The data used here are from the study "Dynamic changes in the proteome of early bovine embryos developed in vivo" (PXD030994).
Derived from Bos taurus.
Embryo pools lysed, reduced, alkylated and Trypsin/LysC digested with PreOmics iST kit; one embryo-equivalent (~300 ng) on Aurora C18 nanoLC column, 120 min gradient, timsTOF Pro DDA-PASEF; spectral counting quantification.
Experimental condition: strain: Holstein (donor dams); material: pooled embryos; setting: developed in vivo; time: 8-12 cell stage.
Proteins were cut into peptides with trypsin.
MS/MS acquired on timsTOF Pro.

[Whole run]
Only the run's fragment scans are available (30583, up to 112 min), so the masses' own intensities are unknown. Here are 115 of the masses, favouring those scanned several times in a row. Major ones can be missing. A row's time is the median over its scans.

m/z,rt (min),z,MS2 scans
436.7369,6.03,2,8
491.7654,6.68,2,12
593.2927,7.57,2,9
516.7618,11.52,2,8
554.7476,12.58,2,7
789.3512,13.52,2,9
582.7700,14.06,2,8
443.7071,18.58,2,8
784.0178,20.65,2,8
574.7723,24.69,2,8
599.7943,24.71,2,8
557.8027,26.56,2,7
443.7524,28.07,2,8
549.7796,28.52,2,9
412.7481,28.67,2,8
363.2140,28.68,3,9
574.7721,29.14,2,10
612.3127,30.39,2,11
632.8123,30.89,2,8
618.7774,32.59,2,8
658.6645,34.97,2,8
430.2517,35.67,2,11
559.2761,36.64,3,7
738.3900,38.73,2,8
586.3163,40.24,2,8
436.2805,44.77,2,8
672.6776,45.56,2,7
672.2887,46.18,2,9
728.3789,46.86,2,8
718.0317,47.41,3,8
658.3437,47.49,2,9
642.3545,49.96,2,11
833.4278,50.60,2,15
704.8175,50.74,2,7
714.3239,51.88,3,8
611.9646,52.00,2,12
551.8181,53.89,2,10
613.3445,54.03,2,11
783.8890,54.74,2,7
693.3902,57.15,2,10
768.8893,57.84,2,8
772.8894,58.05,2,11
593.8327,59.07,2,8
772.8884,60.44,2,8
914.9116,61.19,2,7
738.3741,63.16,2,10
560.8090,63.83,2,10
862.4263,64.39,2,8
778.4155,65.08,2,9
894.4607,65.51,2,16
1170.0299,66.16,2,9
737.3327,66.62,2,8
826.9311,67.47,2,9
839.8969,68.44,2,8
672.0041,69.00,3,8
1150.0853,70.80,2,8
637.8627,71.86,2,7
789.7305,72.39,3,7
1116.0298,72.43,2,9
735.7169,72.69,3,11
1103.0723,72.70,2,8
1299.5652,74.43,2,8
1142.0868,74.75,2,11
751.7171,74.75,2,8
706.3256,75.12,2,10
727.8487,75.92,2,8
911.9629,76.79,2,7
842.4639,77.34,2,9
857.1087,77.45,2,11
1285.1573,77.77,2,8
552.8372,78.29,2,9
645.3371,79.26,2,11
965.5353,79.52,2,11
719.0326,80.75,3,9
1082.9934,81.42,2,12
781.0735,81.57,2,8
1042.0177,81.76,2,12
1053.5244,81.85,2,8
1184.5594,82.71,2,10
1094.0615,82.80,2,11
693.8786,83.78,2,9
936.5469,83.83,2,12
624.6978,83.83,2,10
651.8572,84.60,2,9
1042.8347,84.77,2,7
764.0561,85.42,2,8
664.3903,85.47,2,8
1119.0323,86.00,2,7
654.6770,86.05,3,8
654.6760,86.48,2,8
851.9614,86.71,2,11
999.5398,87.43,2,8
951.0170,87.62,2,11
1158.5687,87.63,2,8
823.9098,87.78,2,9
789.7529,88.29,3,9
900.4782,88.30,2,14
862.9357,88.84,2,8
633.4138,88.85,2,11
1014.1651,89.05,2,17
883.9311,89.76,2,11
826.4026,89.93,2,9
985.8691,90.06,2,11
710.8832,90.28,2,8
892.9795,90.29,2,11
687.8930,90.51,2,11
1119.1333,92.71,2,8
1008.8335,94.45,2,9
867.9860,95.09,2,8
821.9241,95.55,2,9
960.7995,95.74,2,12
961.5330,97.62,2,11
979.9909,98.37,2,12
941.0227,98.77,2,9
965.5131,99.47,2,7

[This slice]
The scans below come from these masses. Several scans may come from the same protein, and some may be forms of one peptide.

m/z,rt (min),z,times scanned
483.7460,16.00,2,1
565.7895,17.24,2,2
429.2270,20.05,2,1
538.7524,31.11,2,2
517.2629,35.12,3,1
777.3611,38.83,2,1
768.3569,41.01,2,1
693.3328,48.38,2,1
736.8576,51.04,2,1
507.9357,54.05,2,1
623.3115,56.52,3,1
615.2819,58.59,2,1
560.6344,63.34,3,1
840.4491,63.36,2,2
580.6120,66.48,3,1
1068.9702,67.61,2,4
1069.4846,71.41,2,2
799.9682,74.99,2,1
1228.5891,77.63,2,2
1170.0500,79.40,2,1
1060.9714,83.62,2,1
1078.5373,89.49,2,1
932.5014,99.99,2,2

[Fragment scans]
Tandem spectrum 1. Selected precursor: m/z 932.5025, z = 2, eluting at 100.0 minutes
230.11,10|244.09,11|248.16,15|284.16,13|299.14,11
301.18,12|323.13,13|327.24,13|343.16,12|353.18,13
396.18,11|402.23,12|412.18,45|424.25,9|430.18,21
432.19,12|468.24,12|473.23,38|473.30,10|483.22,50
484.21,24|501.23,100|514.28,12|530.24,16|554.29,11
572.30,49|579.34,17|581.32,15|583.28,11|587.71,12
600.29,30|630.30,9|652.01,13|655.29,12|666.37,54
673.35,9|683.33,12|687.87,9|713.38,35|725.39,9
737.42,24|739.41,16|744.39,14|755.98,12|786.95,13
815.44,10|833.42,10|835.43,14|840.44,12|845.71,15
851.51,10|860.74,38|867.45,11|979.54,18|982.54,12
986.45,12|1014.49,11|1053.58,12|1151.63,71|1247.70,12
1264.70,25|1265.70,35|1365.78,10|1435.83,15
Fragment matches:
* 248.16 = y2 +TK
* 579.34 = y5 +FLA
* 666.37 = y6 +S
* 737.42 = y7 +A
* 979.54 = y9 +EL
* 1151.63 = y11 +TA
* 1264.70 = y12 +I
* 430.18 = b5
* 501.23 = b6 +A
* 600.29 = b7 +V
* 713.38 = b8 +I
* 1014.49 = b11 +TAE
* 301.18 = y3-18
* 1247.70 = y12-17
* 412.18 = b5-18
* 483.22 = b6-18
* 867.45 = b10-18
* 473.23 = a6
* 572.30 = a7
* 1265.70 = y12 iso1
Sequences that fit:
#1 DGVSAAVITAELASFLATK: very strong, 99%
From: PGM2 protein (PGM2, A6QQ11)

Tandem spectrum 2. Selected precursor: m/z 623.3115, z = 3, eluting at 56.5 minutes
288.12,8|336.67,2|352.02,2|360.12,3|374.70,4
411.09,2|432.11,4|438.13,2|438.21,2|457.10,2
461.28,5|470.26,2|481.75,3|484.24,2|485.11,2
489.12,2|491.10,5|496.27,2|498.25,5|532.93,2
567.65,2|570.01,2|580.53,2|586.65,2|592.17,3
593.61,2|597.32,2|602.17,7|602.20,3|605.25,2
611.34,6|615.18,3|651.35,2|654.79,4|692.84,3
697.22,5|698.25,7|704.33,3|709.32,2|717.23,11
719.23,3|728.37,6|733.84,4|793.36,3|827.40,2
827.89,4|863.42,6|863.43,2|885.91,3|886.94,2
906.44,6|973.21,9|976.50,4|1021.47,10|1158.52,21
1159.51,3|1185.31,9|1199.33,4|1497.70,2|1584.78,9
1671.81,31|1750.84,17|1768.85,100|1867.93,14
Fragment matches:
* 461.28 = y3 +WKK
* 793.36 = y6 +C[Carbamidomethyl]GD
* 906.44 = y7 +I
* 1021.47 = y8 +D
* 1158.52 = y9 +H
* 692.84 = y11(2+) +LI
* 728.37 = y12(2+) +A
* 1584.78 = y13 +E
* 1671.81 = y14 +S
* 1768.85 = y15 +P
* 484.24 = b5
* 597.32 = b6 +L
* 481.75 = b9(2+) +IHD
* 704.33 = b13(2+)
* 827.40 = y14-18(2+)
* 827.89 = y14-17(2+)
* 1750.84 = y15-18
* 1867.93 = precursor
* 288.12 = internal SEA
* 498.25 = internal PSEAL
Sequences that fit:
#1 VPSEALIHDIC[Carbamidomethyl]GDWKK: very strong, 99%
From: NACHT domain-containing protein (A0A3Q1MRD1)

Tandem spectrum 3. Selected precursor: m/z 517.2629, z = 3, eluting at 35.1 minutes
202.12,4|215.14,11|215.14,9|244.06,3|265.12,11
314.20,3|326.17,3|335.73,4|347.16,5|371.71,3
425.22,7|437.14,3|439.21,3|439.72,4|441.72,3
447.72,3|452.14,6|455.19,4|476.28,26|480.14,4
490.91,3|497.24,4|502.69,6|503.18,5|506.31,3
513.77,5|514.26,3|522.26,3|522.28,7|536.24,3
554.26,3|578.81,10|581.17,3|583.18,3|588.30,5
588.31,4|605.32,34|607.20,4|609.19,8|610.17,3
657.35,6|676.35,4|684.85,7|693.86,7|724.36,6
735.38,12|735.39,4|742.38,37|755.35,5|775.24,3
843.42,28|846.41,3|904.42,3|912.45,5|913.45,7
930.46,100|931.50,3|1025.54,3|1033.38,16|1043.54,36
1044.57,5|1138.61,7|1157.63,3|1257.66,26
Fragment matches:
* 476.28 = y4
* 605.32 = y5 +E
* 742.38 = y6 +H
* 843.42 = y7 +T
* 930.46 = y8 +S
* 1043.54 = y9 +I
* 522.28 = y9(2+)
* 578.81 = y10(2+) +L
* 1257.66 = y11 +T
* 693.86 = y12(2+) +E
* 588.30 = y5-17
* 724.36 = y6-18
* 912.45 = y8-18
* 1025.54 = y9-18
* 1138.61 = y10-18
* 684.85 = y12-18(2+)
* 265.12 = a2
* 215.14 = internal TL
* 314.20 = internal LIS
Sequences that fit:
#1 YETLISTHESTIR: very strong, 99%
From: Fibrinogen gamma chain (FGG, F1MGU7)

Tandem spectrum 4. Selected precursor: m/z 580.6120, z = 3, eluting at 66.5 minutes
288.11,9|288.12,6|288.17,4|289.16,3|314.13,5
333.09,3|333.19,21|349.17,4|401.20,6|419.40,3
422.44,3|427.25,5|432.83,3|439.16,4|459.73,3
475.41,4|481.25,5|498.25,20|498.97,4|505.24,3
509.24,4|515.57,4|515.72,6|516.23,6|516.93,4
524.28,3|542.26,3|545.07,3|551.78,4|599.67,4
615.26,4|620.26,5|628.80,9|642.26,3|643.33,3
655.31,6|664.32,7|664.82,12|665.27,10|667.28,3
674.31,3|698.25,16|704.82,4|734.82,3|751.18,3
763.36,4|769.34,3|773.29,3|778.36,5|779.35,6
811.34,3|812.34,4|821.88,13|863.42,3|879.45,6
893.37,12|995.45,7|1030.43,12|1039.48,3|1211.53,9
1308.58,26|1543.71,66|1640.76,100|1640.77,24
Against scan 2, this peptide measures about 128.10 Da lighter. Shifted by that mass: that scan's y3 to 333.19 (y2 here), y6 to 665.27 (y5 here), y7 to 778.36 (y6 here), y8 to 893.37 (y7 here), y9 to 1030.43 (y8 here).
Fragment matches:
* 333.19 = y2 +WK
* 505.24 = y4 +GD
* 665.27 = y5 +C[Carbamidomethyl]
* 778.36 = y6 +I
* 893.37 = y7 +D
* 1030.43 = y8 +H
* 515.72 = y8(2+)
* 628.80 = y10(2+) +LI
* 664.32 = y11(2+) +A
* 1543.71 = y13 +SE
* 1640.77 = y14 +P
* 655.31 = y11-18(2+)
* 763.36 = y13-18(2+)
* 314.13 = internal PSE
* 427.25 = internal EALI
* 498.25 = internal PSEAL
Sequences that fit:
#1 VPSEALIHDIC[Carbamidomethyl]GDWK: very strong, 99%
From: NACHT domain-containing protein (A0A3Q1MRD1)

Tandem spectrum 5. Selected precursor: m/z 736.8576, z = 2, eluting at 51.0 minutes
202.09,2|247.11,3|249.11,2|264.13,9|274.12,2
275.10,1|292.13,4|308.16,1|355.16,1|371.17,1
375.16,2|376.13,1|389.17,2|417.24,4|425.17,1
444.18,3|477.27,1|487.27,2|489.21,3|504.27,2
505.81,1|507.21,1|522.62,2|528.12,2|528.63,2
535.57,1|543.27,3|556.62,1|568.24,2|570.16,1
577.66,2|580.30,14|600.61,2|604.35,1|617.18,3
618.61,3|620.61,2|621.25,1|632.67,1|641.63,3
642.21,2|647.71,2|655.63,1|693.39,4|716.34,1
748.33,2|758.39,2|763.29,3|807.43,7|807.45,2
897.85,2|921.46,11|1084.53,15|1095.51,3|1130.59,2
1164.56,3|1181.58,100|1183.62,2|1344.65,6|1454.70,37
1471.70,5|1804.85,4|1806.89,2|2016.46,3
Fragment matches:
* 417.24 = y3 +LER
* 580.30 = y4 +Y
* 693.39 = y5 +L
* 807.43 = y6 +N
* 921.46 = y7 +N
* 1084.53 = y8 +Y
* 1181.58 = y9 +P
* 1344.65 = y10 +Y
* 292.13 = b2 +QY
* 389.17 = b3 +P
* 1164.56 = y9-17
* 274.12 = b2-18
* 275.10 = b2-17
* 371.17 = b3-18
* 763.29 = b6-17
* 264.13 = a2
* 375.16 = internal PYN
* 489.21 = internal PYNN
Sequences that fit:
#1 QYPYNNLYLER: very strong, 99%
From: NADH dehydrogenase [ubiquinone] 1 beta subcomplex subunit 8, mitochondrial (NDUFB8, Q02372)

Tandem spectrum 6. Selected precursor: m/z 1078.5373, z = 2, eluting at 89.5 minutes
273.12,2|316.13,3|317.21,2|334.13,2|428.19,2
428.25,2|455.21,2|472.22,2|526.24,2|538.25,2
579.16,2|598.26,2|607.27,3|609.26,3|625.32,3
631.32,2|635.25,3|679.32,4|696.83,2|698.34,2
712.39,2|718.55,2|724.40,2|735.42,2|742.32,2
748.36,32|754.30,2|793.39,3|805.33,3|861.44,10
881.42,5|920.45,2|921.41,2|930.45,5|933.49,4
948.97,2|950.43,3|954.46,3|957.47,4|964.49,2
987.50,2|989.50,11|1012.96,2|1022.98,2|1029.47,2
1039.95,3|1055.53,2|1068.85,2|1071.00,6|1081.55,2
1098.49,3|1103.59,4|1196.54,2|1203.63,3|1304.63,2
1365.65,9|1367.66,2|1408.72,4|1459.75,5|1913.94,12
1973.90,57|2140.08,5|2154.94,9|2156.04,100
Fragment matches:
* 748.36 = y6
* 861.44 = y7 +L
* 989.50 = y9 +GA
* 1203.63 = y11 +TL
* 1459.75 = y13 +QQ
* 1913.94 = y17
* 957.47 = y17(2+)
* 598.26 = b5
* 1408.72 = b13
* 948.97 = y17-17(2+)
* 679.32 = b6-18
* 455.21 = internal PEEV
Sequences that fit:
#1 ELPEEVQQTLGALPDDFVR: strong, 90%
From: Serine/threonine-protein kinase/endoribonuclease IRE1 (ERN1, A0AAA9SG01)

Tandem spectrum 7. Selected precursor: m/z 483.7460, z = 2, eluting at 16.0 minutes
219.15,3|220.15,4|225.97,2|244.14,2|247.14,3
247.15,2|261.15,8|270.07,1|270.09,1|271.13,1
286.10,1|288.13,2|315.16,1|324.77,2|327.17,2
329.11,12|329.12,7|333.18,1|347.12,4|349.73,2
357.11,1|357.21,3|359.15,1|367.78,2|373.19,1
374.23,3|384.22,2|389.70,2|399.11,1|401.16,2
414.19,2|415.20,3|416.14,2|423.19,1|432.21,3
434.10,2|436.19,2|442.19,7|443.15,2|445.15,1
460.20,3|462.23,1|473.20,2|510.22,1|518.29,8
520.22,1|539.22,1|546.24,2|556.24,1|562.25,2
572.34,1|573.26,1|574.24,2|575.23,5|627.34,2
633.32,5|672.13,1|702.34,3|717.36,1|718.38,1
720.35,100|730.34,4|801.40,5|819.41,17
Fragment matches:
* 261.15 = y2 +NK
* 518.29 = y5 +GSI
* 633.32 = y6 +D
* 720.35 = y7 +S
* 819.41 = y8 +V
* 247.14 = b2 +FV
* 357.21 = y3-17
* 702.34 = y7-18
* 801.40 = y8-18
* 575.23 = b6-18
* 219.15 = a2
* 315.16 = internal SIN
* 347.12 = internal SDGS
* 359.15 = internal VSDG
Sequences that fit:
#1 FVSDGSINK: strong, 85%
#2 FVSDGTVNK: very weak, 10%
Another sequence also explains some of the peaks.
From: Metalloendopeptidase (TLL2, F1MF35)

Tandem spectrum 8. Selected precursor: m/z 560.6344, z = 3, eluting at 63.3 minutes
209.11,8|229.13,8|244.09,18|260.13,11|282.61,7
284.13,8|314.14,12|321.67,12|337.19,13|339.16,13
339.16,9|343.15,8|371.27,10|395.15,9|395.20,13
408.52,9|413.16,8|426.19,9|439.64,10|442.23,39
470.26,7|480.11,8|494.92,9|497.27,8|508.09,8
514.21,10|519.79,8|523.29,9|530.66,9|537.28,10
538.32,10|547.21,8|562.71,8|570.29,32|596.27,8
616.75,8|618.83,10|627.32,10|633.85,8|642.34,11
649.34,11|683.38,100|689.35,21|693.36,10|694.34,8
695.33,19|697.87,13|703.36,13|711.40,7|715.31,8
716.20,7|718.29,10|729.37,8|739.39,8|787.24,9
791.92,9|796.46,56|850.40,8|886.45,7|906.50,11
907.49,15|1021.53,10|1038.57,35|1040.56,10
Fragment matches:
* 442.23 = y4
* 570.29 = y5 +Q
* 683.38 = y6 +L
* 796.46 = y7 +L
* 1038.57 = y9 +NQ
* 519.79 = y9(2+)
* 697.87 = y12(2+) +ENI
* 642.34 = b6
* 906.50 = y8-18
* 907.49 = y8-17
* 1021.53 = y9-17
* 689.35 = y12-17(2+)
Sequences that fit:
#1 VSVENINQLLQSAHK: strong, 90%
From: Anamorsin (CIAPIN1, Q5EAC7)

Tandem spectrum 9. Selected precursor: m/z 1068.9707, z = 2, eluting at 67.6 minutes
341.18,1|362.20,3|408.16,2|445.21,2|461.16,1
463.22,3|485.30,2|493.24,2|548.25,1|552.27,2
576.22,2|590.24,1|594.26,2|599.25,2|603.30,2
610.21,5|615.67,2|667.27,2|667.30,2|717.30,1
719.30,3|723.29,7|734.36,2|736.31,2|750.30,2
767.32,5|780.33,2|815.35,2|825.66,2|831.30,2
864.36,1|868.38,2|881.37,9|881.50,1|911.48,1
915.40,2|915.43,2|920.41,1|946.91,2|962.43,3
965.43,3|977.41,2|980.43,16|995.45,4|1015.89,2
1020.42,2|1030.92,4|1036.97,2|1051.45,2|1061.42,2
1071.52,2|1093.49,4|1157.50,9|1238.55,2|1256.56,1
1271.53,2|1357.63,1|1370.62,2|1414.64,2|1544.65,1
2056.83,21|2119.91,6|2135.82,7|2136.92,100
Fragment matches:
* 362.20 = y3 +SQK
* 767.32 = y6 +M[Oxidation]EE
* 1157.50 = y9 +YQV
* 1256.56 = y10 +V
* 1357.63 = y11 +T
* 1414.64 = y12 +G
* 946.91 = y16(2+)
* 594.26 = b5
* 723.29 = b6 +E
* 780.33 = b7 +G
* 881.37 = b8 +T
* 980.43 = b9 +V
* 1271.53 = b11 +YQ
* 1370.62 = b12 +V
* 750.30 = y6-17
* 977.41 = y8-17
* 1238.55 = y10-18
* 962.43 = b9-18
* 1036.97 = precursor-64(2+)
* 2136.92 = precursor
Sequences that fit:
#1 IMDSFEGTVYQVM[Oxidation]EESQK: strong, 90%
From: TACC3 protein (TACC3, A6QL93)

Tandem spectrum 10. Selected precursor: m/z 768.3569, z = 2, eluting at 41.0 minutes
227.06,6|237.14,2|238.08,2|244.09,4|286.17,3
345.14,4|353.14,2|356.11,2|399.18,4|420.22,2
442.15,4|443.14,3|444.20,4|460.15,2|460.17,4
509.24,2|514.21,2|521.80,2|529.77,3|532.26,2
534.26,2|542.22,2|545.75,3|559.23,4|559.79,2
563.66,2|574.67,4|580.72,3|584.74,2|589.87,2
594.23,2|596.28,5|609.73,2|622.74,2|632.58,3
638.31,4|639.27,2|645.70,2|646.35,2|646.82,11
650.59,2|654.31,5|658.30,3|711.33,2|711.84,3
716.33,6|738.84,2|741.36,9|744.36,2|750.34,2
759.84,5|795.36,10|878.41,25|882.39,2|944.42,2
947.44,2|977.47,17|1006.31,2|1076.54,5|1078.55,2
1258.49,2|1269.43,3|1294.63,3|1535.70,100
Fragment matches:
* 420.22 = y3 +C[Carbamidomethyl]LK
* 654.31 = y5 +SF
* 741.36 = y6 +S
* 878.41 = y7 +H
* 977.47 = y8 +V
* 1076.54 = y9 +V
* 596.28 = y10(2+) +D
* 646.82 = y11(2+) +T
* 711.33 = y12(2+) +E
* 244.09 = b2 +NE
* 345.14 = b3 +T
* 460.17 = b4 +D
* 559.23 = b5 +V
* 658.30 = b6 +V
* 795.36 = b7 +H
* 882.39 = b8 +S
* 529.77 = y9-18(2+)
* 638.31 = y11-17(2+)
* 227.06 = b2-17
* 442.15 = b4-18
* 443.14 = b4-17
* 1258.49 = b11-18
* 759.84 = precursor-17(2+)
* 1535.70 = precursor
* 711.84 = y12(2+) iso1
Sequences that fit:
#1 NETDVVHSSFC[Carbamidomethyl]LK: very strong, 99%
From: NACHT domain-containing protein (A0A3Q1MRD1)

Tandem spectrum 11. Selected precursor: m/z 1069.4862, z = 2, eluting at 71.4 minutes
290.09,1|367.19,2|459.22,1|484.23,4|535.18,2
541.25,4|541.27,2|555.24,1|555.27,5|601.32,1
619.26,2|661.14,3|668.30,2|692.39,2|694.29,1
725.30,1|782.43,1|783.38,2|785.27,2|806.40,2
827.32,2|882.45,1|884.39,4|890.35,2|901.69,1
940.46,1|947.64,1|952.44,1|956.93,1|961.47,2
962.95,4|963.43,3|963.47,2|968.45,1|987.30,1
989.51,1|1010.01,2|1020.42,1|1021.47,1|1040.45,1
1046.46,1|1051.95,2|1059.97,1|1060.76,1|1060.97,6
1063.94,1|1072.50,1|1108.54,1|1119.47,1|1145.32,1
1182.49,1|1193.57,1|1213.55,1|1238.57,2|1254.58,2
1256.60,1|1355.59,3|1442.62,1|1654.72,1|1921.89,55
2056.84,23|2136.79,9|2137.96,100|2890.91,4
Fragment matches:
* 367.19 = y3 +YGK
* 555.27 = y5 +ST
* 783.38 = y7 +DI
* 882.45 = y8 +V
* 1254.58 = y11 +ENE
* 1654.72 = y15
* 1921.89 = y18 +PGL
* 484.23 = b5
* 541.27 = b6 +G
* 884.39 = b9 +DDI
* 1355.59 = b13
* 952.44 = y18-18(2+)
* 1060.97 = precursor-17(2+)
* 2137.96 = precursor
* 555.24 = internal PGLGDD
Sequences that fit:
#1 TDPGLGDDIENEVDISTYGK: strong, 90%
From: Kinesin-like protein KIF20A (KIF20A, Q29RT6)

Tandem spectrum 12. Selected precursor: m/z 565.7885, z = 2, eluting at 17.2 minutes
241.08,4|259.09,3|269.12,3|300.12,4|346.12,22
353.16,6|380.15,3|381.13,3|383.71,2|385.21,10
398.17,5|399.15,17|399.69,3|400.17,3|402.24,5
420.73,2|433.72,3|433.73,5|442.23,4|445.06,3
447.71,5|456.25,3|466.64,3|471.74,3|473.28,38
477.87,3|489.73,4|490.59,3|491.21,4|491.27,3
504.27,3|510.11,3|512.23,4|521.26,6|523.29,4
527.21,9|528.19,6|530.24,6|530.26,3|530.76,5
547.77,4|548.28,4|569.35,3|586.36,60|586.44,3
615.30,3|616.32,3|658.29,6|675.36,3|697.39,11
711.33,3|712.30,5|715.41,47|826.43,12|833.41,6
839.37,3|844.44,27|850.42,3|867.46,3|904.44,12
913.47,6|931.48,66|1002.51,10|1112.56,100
Fragment matches:
* 402.24 = y3 +QVR
* 473.28 = y4 +A
* 586.36 = y5 +I
* 715.41 = y6 +E
* 844.44 = y7 +E
* 931.48 = y8 +S
* 1002.51 = y9 +A
* 658.29 = b6
* 456.25 = y4-17
* 697.39 = y6-18
* 826.43 = y7-18
* 913.47 = y8-18
* 269.12 = b3-18
* 399.15 = b4-17
* 527.21 = b5-18
* 528.19 = b5-17
* 712.30 = b7-17
* 259.09 = internal EE
* 346.12 = internal SEE
Sequences that fit:
#1 QASEEIAQVR: very strong, 99%
From: TACC3 protein (TACC3, A6QL93)

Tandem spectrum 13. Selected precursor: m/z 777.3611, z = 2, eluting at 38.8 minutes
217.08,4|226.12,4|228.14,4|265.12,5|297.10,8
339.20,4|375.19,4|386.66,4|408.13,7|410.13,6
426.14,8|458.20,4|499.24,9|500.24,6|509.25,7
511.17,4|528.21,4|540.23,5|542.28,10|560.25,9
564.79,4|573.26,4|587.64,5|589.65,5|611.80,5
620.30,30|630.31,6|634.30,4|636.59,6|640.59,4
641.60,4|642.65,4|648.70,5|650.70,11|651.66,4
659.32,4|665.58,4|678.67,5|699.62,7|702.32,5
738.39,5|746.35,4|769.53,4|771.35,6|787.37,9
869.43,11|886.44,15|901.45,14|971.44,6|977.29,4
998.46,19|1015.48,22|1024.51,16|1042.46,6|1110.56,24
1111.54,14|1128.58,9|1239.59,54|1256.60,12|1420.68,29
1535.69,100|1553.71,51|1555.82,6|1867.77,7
Fragment matches:
* 297.10 = y2 +YD
* 426.14 = y3 +E
* 787.37 = b7
* 886.44 = b8 +V
* 1015.48 = b9 +E
* 1128.58 = b10 +I
* 564.79 = b10(2+)
* 1420.68 = b12 +EY
* 869.43 = b8-17
* 998.46 = b9-17
* 499.24 = b9-18(2+)
* 1110.56 = b10-18
* 1111.54 = b10-17
* 1239.59 = b11-18
* 620.30 = b11-18(2+)
* 702.32 = b12-17(2+)
* 1553.71 = precursor
Sequences that fit:
#1 QVGVEHHVEIEYD: very strong, 99%
From: Fibrinogen gamma chain (FGG, F1MGU7)

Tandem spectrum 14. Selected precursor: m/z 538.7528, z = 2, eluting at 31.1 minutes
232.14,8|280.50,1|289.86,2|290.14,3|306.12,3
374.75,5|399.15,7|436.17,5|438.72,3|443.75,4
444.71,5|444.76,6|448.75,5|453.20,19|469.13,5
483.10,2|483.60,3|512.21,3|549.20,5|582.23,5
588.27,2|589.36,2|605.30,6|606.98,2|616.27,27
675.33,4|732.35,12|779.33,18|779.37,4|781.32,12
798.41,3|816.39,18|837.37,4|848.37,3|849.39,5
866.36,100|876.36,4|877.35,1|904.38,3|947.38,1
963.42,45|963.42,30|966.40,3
Fragment matches:
* 290.14 = y2 +DR
* 453.20 = y3 +Y
* 616.27 = y4 +Y
* 779.33 = y5 +Y
* 866.36 = y6 +S
* 963.42 = y7 +P
Sequences that fit:
#1 IPSYYYDR: very strong, 99%
From: Tissue factor pathway inhibitor 2 (TFPI2, Q7YRQ8)

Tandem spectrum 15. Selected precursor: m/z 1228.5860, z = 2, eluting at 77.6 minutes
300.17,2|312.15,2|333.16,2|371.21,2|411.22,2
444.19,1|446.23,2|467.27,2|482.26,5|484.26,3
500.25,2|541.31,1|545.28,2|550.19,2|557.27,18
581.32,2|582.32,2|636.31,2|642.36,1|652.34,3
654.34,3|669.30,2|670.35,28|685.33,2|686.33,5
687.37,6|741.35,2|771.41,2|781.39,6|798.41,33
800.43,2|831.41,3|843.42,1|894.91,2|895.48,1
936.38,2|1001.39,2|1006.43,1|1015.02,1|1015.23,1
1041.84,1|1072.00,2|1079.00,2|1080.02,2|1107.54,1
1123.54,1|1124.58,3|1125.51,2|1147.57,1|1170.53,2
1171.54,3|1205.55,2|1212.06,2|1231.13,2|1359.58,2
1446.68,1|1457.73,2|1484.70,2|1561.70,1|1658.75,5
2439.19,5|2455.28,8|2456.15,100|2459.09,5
Fragment matches:
* 411.22 = y3 +TYK
* 482.26 = y4 +A
* 581.32 = y5 +V
* 741.35 = y6 +C[Carbamidomethyl]
* 1170.53 = y10
* 1446.68 = y12 +LY
* 1561.70 = y13 +D
* 1658.75 = y14 +P
* 1079.00 = y18(2+)
* 300.17 = b2 +IW
* 557.27 = b4 +EQ
* 670.35 = b5 +I
* 798.41 = b6 +Q
* 652.34 = b5-18
* 781.39 = b6-17
* 1484.70 = b12-17
* 2456.15 = precursor
* 444.19 = internal WEQ
Sequences that fit:
#1 IWEQIQPDLYTNDVC[Carbamidomethyl]VATYK: very strong, 99%
From: Aminoacyl tRNA synthetase complex interacting multifunctional protein 1 (AIMP1, Q3ZBX5)

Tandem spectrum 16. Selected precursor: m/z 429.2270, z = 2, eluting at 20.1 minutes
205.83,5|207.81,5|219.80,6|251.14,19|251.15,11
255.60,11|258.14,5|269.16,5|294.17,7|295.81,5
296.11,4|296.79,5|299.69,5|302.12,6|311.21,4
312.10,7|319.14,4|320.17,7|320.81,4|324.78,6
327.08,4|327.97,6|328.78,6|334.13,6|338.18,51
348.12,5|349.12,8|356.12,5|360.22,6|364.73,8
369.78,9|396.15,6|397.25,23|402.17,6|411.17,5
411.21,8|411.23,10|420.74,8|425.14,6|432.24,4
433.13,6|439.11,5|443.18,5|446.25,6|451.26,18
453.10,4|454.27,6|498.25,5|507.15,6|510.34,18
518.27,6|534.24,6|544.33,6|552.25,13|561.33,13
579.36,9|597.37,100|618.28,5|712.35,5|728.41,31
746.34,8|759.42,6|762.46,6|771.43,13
Fragment matches:
* 397.25 = y3 +HLK
* 510.34 = y4 +L
* 597.37 = y5 +S
* 728.41 = y6 +M
* 348.12 = b3 +EMS
* 579.36 = y5-18
* 320.17 = internal SLH-18
* 338.18 = internal SLH
Sequences that fit:
#1 EMSLHLK: very strong, 98%
From: NACHT domain-containing protein (A0A3Q1MRD1)

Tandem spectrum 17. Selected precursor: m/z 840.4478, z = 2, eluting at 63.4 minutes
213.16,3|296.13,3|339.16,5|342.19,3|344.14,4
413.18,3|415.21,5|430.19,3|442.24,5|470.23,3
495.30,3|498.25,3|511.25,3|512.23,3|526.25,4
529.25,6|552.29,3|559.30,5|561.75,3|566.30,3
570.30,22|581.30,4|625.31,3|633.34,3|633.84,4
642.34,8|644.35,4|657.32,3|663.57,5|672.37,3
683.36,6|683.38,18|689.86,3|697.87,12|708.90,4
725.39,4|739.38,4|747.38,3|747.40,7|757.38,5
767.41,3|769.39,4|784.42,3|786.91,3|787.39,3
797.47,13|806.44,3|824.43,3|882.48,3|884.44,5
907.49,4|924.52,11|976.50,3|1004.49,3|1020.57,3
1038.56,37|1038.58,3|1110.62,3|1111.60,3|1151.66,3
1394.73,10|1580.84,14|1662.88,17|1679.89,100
Same neutral mass as scan 8, in a different charge state and at about the same time. Shared peaks include that scan's b6, y4, y5, y6, y9 and y12(2+).
Fragment matches:
* 442.24 = y4
* 570.30 = y5 +Q
* 683.38 = y6 +L
* 924.52 = y8 +QL
* 1038.56 = y9 +N
* 1151.66 = y10 +I
* 633.34 = y11(2+) +N
* 1394.73 = y12 +E
* 697.87 = y12(2+)
* 747.40 = y13(2+) +V
* 1580.84 = y14 +S
* 415.21 = b4
* 529.25 = b5 +N
* 642.34 = b6 +I
* 884.44 = b8 +NQ
* 1110.62 = b10 +LL
* 767.41 = b14(2+)
* 552.29 = y5-18
* 907.49 = y8-17
* 1020.57 = y9-18
* 511.25 = b5-18
* 512.23 = b5-17
* 625.31 = b6-17
* 1679.89 = precursor
* 430.19 = internal SVEN
* 633.84 = y11(2+) iso1
Sequences that fit:
#1 VSVENINQLLQSAHK: very strong, 99%
From: Anamorsin (CIAPIN1, Q5EAC7)

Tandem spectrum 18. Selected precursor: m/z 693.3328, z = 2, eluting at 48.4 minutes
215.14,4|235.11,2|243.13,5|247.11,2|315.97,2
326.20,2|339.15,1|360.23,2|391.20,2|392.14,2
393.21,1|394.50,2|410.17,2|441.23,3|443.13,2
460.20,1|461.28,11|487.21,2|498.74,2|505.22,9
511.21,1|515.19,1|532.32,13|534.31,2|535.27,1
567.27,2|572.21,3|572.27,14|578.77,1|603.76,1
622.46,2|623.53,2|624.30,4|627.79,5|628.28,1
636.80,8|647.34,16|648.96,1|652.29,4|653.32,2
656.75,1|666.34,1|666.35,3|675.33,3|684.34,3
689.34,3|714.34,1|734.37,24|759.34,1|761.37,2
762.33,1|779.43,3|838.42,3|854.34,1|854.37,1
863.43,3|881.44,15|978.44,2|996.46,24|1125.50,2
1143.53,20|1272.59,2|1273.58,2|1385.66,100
Fragment matches:
* 360.23 = y3 +GKR
* 461.28 = y4 +T
* 532.32 = y5 +A
* 647.34 = y6 +D
* 734.37 = y7 +S
* 881.44 = y8 +F
* 441.23 = y8(2+)
* 996.46 = y9 +D
* 498.74 = y9(2+)
* 1143.53 = y10 +F
* 572.27 = y10(2+)
* 1272.59 = y11 +E
* 636.80 = y11(2+)
* 243.13 = b2 +LE
* 505.22 = b4 +FD
* 652.29 = b5 +F
* 854.34 = b7 +SD
* 863.43 = y8-18
* 978.44 = y9-18
* 1125.50 = y10-18
* 627.79 = y11-18(2+)
* 628.28 = y11-17(2+)
* 487.21 = b4-18
* 215.14 = a2
* 624.30 = a5
* 684.34 = precursor-18(2+)
* 1385.66 = precursor
* 392.14 = internal EFD
* 410.17 = internal FDF
Sequences that fit:
#1 LEFDFSDATGKR: very strong, 99%
From: TACC3 protein (TACC3, A6QL93)

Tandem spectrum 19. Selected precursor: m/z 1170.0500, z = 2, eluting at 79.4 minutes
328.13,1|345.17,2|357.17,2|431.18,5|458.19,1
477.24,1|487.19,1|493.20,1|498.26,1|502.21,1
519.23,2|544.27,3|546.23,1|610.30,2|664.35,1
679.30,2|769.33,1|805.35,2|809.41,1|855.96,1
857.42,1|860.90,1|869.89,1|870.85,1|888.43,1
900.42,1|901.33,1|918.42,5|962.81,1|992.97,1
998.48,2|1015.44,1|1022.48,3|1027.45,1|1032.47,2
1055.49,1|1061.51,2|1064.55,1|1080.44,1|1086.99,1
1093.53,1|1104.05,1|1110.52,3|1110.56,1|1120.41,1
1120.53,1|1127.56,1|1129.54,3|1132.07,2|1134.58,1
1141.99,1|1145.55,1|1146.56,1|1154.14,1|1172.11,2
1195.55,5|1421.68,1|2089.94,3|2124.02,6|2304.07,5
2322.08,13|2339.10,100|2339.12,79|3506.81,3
Fragment matches:
* 519.23 = y5
* 1022.48 = y9
* 1421.68 = y13
* 998.48 = y18(2+)
* 2124.02 = y19 +Q
* 431.18 = b4
* 544.27 = b5 +L
* 805.35 = b7 +TC[Carbamidomethyl]
* 918.42 = b8 +L
* 1032.47 = b9 +N
* 1145.55 = b10 +L
* 502.21 = y5-17
* 1110.52 = y20-18(2+)
* 900.42 = b8-18
* 1015.44 = b9-17
* 1127.56 = b10-18
* 2339.10 = precursor
* 1146.56 = b10 iso1
Sequences that fit:
#1 TNQSLTC[Carbamidomethyl]LNLTANEFLDEGAK: strong, 90%
From: NACHT domain-containing protein (A0A3Q1MRD1)

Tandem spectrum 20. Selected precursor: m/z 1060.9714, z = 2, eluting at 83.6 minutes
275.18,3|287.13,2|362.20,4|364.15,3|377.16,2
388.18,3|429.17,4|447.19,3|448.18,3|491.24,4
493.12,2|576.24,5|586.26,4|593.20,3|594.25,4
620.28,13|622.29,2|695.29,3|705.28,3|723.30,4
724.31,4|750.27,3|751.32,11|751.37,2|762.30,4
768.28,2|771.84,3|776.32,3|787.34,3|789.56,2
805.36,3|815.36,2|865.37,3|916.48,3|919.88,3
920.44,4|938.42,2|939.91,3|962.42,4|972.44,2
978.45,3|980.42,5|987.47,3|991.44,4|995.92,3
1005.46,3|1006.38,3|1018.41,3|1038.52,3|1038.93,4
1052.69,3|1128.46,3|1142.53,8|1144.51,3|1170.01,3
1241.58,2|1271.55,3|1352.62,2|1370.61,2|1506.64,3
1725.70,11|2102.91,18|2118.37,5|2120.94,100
Relative to scan 9, the neutral mass is about 16.00 Da lighter. The peaks in common include that scan's b5, b11, b12 and y3. Moved by the same mass: scan 9's y6 to 751.32.
Fragment matches:
* 362.20 = y3 +SQK
* 491.24 = y4 +E
* 620.28 = y5 +E
* 751.32 = y6 +M
* 978.45 = y8 +QV
* 447.19 = b4
* 594.25 = b5 +F
* 1271.55 = b11
* 1370.61 = b12 +V
* 995.92 = y17-17(2+)
* 429.17 = b4-18
* 576.24 = b5-18
* 705.28 = b6-18
* 762.30 = b7-18
* 962.42 = b9-18
* 1352.62 = b12-18
* 2120.94 = precursor
* 364.15 = internal SFE
Sequences that fit:
#1 IMDSFEGTVYQVMEESQK: very strong, 99%
From: TACC3 protein (TACC3, A6QL93)

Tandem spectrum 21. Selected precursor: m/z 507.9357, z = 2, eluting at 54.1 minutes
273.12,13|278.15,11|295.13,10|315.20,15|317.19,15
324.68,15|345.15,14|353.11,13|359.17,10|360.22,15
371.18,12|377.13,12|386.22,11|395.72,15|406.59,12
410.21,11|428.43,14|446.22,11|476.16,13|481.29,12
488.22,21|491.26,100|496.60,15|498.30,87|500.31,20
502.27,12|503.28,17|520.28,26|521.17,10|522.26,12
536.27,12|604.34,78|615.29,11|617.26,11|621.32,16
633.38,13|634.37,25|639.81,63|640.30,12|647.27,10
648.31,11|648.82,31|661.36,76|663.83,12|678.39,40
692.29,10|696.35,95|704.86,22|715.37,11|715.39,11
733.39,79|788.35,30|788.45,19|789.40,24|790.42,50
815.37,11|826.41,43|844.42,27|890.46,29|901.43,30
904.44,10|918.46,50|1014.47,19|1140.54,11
Fragment matches: none made
Sequences that fit: no peptide assigned

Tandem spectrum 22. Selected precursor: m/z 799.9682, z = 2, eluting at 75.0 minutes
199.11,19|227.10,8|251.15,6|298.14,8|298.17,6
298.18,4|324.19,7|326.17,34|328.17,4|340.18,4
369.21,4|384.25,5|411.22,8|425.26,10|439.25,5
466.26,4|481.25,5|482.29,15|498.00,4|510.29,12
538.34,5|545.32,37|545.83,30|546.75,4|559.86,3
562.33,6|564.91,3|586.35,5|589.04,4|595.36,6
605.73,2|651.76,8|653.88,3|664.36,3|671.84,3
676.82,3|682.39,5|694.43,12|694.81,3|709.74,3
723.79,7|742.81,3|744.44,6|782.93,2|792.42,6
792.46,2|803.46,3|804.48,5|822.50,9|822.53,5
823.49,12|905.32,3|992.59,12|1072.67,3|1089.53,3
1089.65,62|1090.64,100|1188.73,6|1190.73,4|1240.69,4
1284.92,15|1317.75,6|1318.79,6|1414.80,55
Fragment matches:
* 425.26 = y3 +HLR
* 538.34 = y4 +L
* 694.43 = y6 +GV
* 822.50 = y7 +Q
* 992.59 = y9 +GL
* 1089.65 = y10 +P
* 545.32 = y10(2+)
* 1188.73 = y11 +V
* 1317.75 = y12 +E
* 1414.80 = y13 +P
* 411.22 = b4
* 510.29 = b5 +V
* 664.36 = b7 +PG
* 586.35 = y11-17(2+)
* 482.29 = a5
* 298.14 = internal APE
* 326.17 = internal PEV
Sequences that fit:
#1 LAPEVPGLQGVLHLR: very strong, 99%
From: Microtubule-associated protein 1S (MAP1S, A6QQ70)

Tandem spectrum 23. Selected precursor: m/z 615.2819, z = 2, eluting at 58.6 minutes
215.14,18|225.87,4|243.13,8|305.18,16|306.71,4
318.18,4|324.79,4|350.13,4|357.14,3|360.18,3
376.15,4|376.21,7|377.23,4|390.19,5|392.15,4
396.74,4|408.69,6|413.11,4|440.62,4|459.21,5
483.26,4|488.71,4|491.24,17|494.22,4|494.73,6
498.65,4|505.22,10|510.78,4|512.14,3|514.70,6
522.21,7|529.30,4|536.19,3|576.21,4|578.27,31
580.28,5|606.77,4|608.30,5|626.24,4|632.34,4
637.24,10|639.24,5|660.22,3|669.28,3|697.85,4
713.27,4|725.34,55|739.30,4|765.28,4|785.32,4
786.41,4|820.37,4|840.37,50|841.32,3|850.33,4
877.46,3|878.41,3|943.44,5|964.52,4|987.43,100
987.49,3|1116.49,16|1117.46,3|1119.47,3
Compared with scan 18, this peptide measures about 156.10 Da lighter. Shared peaks include that scan's b2 and b4. Moved by the same mass: scan 18's y4 to 305.18 (y3 here), y5 to 376.21 (y4 here), y6 to 491.24 (y5 here), y7 to 578.27 (y6 here), y8 to 725.34 (y7 here).
Fragment matches:
* 305.18 = y3 +TGK
* 376.21 = y4 +A
* 491.24 = y5 +D
* 578.27 = y6 +S
* 725.34 = y7 +F
* 840.37 = y8 +D
* 987.43 = y9 +F
* 494.22 = y9(2+)
* 1116.49 = y10 +E
* 243.13 = b2 +LE
* 505.22 = b4 +FD
* 215.14 = a2
* 606.77 = precursor-17(2+)
* 350.13 = internal DFS
Sequences that fit:
#1 LEFDFSDATGK: very strong, 99%
From: TACC3 protein (TACC3, A6QL93)

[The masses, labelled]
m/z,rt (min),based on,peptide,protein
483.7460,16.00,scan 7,FVSDGSINK,TLL2
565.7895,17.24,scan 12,QASEEIAQVR,TACC3
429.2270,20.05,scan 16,EMSLHLK,NACHT domain-containing protein (A0A3Q1MRD1)
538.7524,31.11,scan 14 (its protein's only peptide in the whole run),IPSYYYDR,TFPI2 (rests on one peptide)
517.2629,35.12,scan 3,YETLISTHESTIR,FGG
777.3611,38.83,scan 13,QVGVEHHVEIEYD,FGG
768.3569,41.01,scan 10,NETDVVHSSFC[Carbamidomethyl]LK,NACHT domain-containing protein (A0A3Q1MRD1)
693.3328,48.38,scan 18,LEFDFSDATGKR,TACC3
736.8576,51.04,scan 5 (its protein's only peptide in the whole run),QYPYNNLYLER,NDUFB8 (rests on one peptide)
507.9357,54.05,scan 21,unknown,-
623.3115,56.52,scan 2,VPSEALIHDIC[Carbamidomethyl]GDWKK,NACHT domain-containing protein (A0A3Q1MRD1)
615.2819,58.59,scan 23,LEFDFSDATGK,TACC3
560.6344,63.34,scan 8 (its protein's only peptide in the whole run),VSVENINQLLQSAHK,CIAPIN1 (rests on one peptide)
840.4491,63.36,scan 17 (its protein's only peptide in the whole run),VSVENINQLLQSAHK,CIAPIN1 (rests on one peptide)
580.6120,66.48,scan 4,VPSEALIHDIC[Carbamidomethyl]GDWK,NACHT domain-containing protein (A0A3Q1MRD1)
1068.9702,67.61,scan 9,IMDSFEGTVYQVM[Oxidation]EESQK,TACC3
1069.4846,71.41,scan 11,TDPGLGDDIENEVDISTYGK,KIF20A
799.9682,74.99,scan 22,LAPEVPGLQGVLHLR,MAP1S
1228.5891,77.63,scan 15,IWEQIQPDLYTNDVC[Carbamidomethyl]VATYK,AIMP1
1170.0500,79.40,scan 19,TNQSLTC[Carbamidomethyl]LNLTANEFLDEGAK,NACHT domain-containing protein (A0A3Q1MRD1)
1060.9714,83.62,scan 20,IMDSFEGTVYQVMEESQK,TACC3
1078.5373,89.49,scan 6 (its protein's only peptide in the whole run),ELPEEVQQTLGALPDDFVR,ERN1 (rests on one peptide)
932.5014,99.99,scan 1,DGVSAAVITAELASFLATK,PGM2

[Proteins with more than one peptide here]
- Scans 2, 4, 10, 16 and 19: 5 peptides of NACHT domain-containing protein (A0A3Q1MRD1). These scans cover residues 42-57, 383-402 and 482-502 of its 735 residues.
- Scans 3 and 13: 2 peptides of Fibrinogen gamma chain (FGG, F1MGU7). These scans cover residues 120-132 and 431-443 of its 443 residues.
- Scans 9, 12, 18, 20 and 23: 4 peptides of TACC3 protein (TACC3, A6QL93). These scans cover residues 305-316, 647-664 and 749-758 of its 810 residues.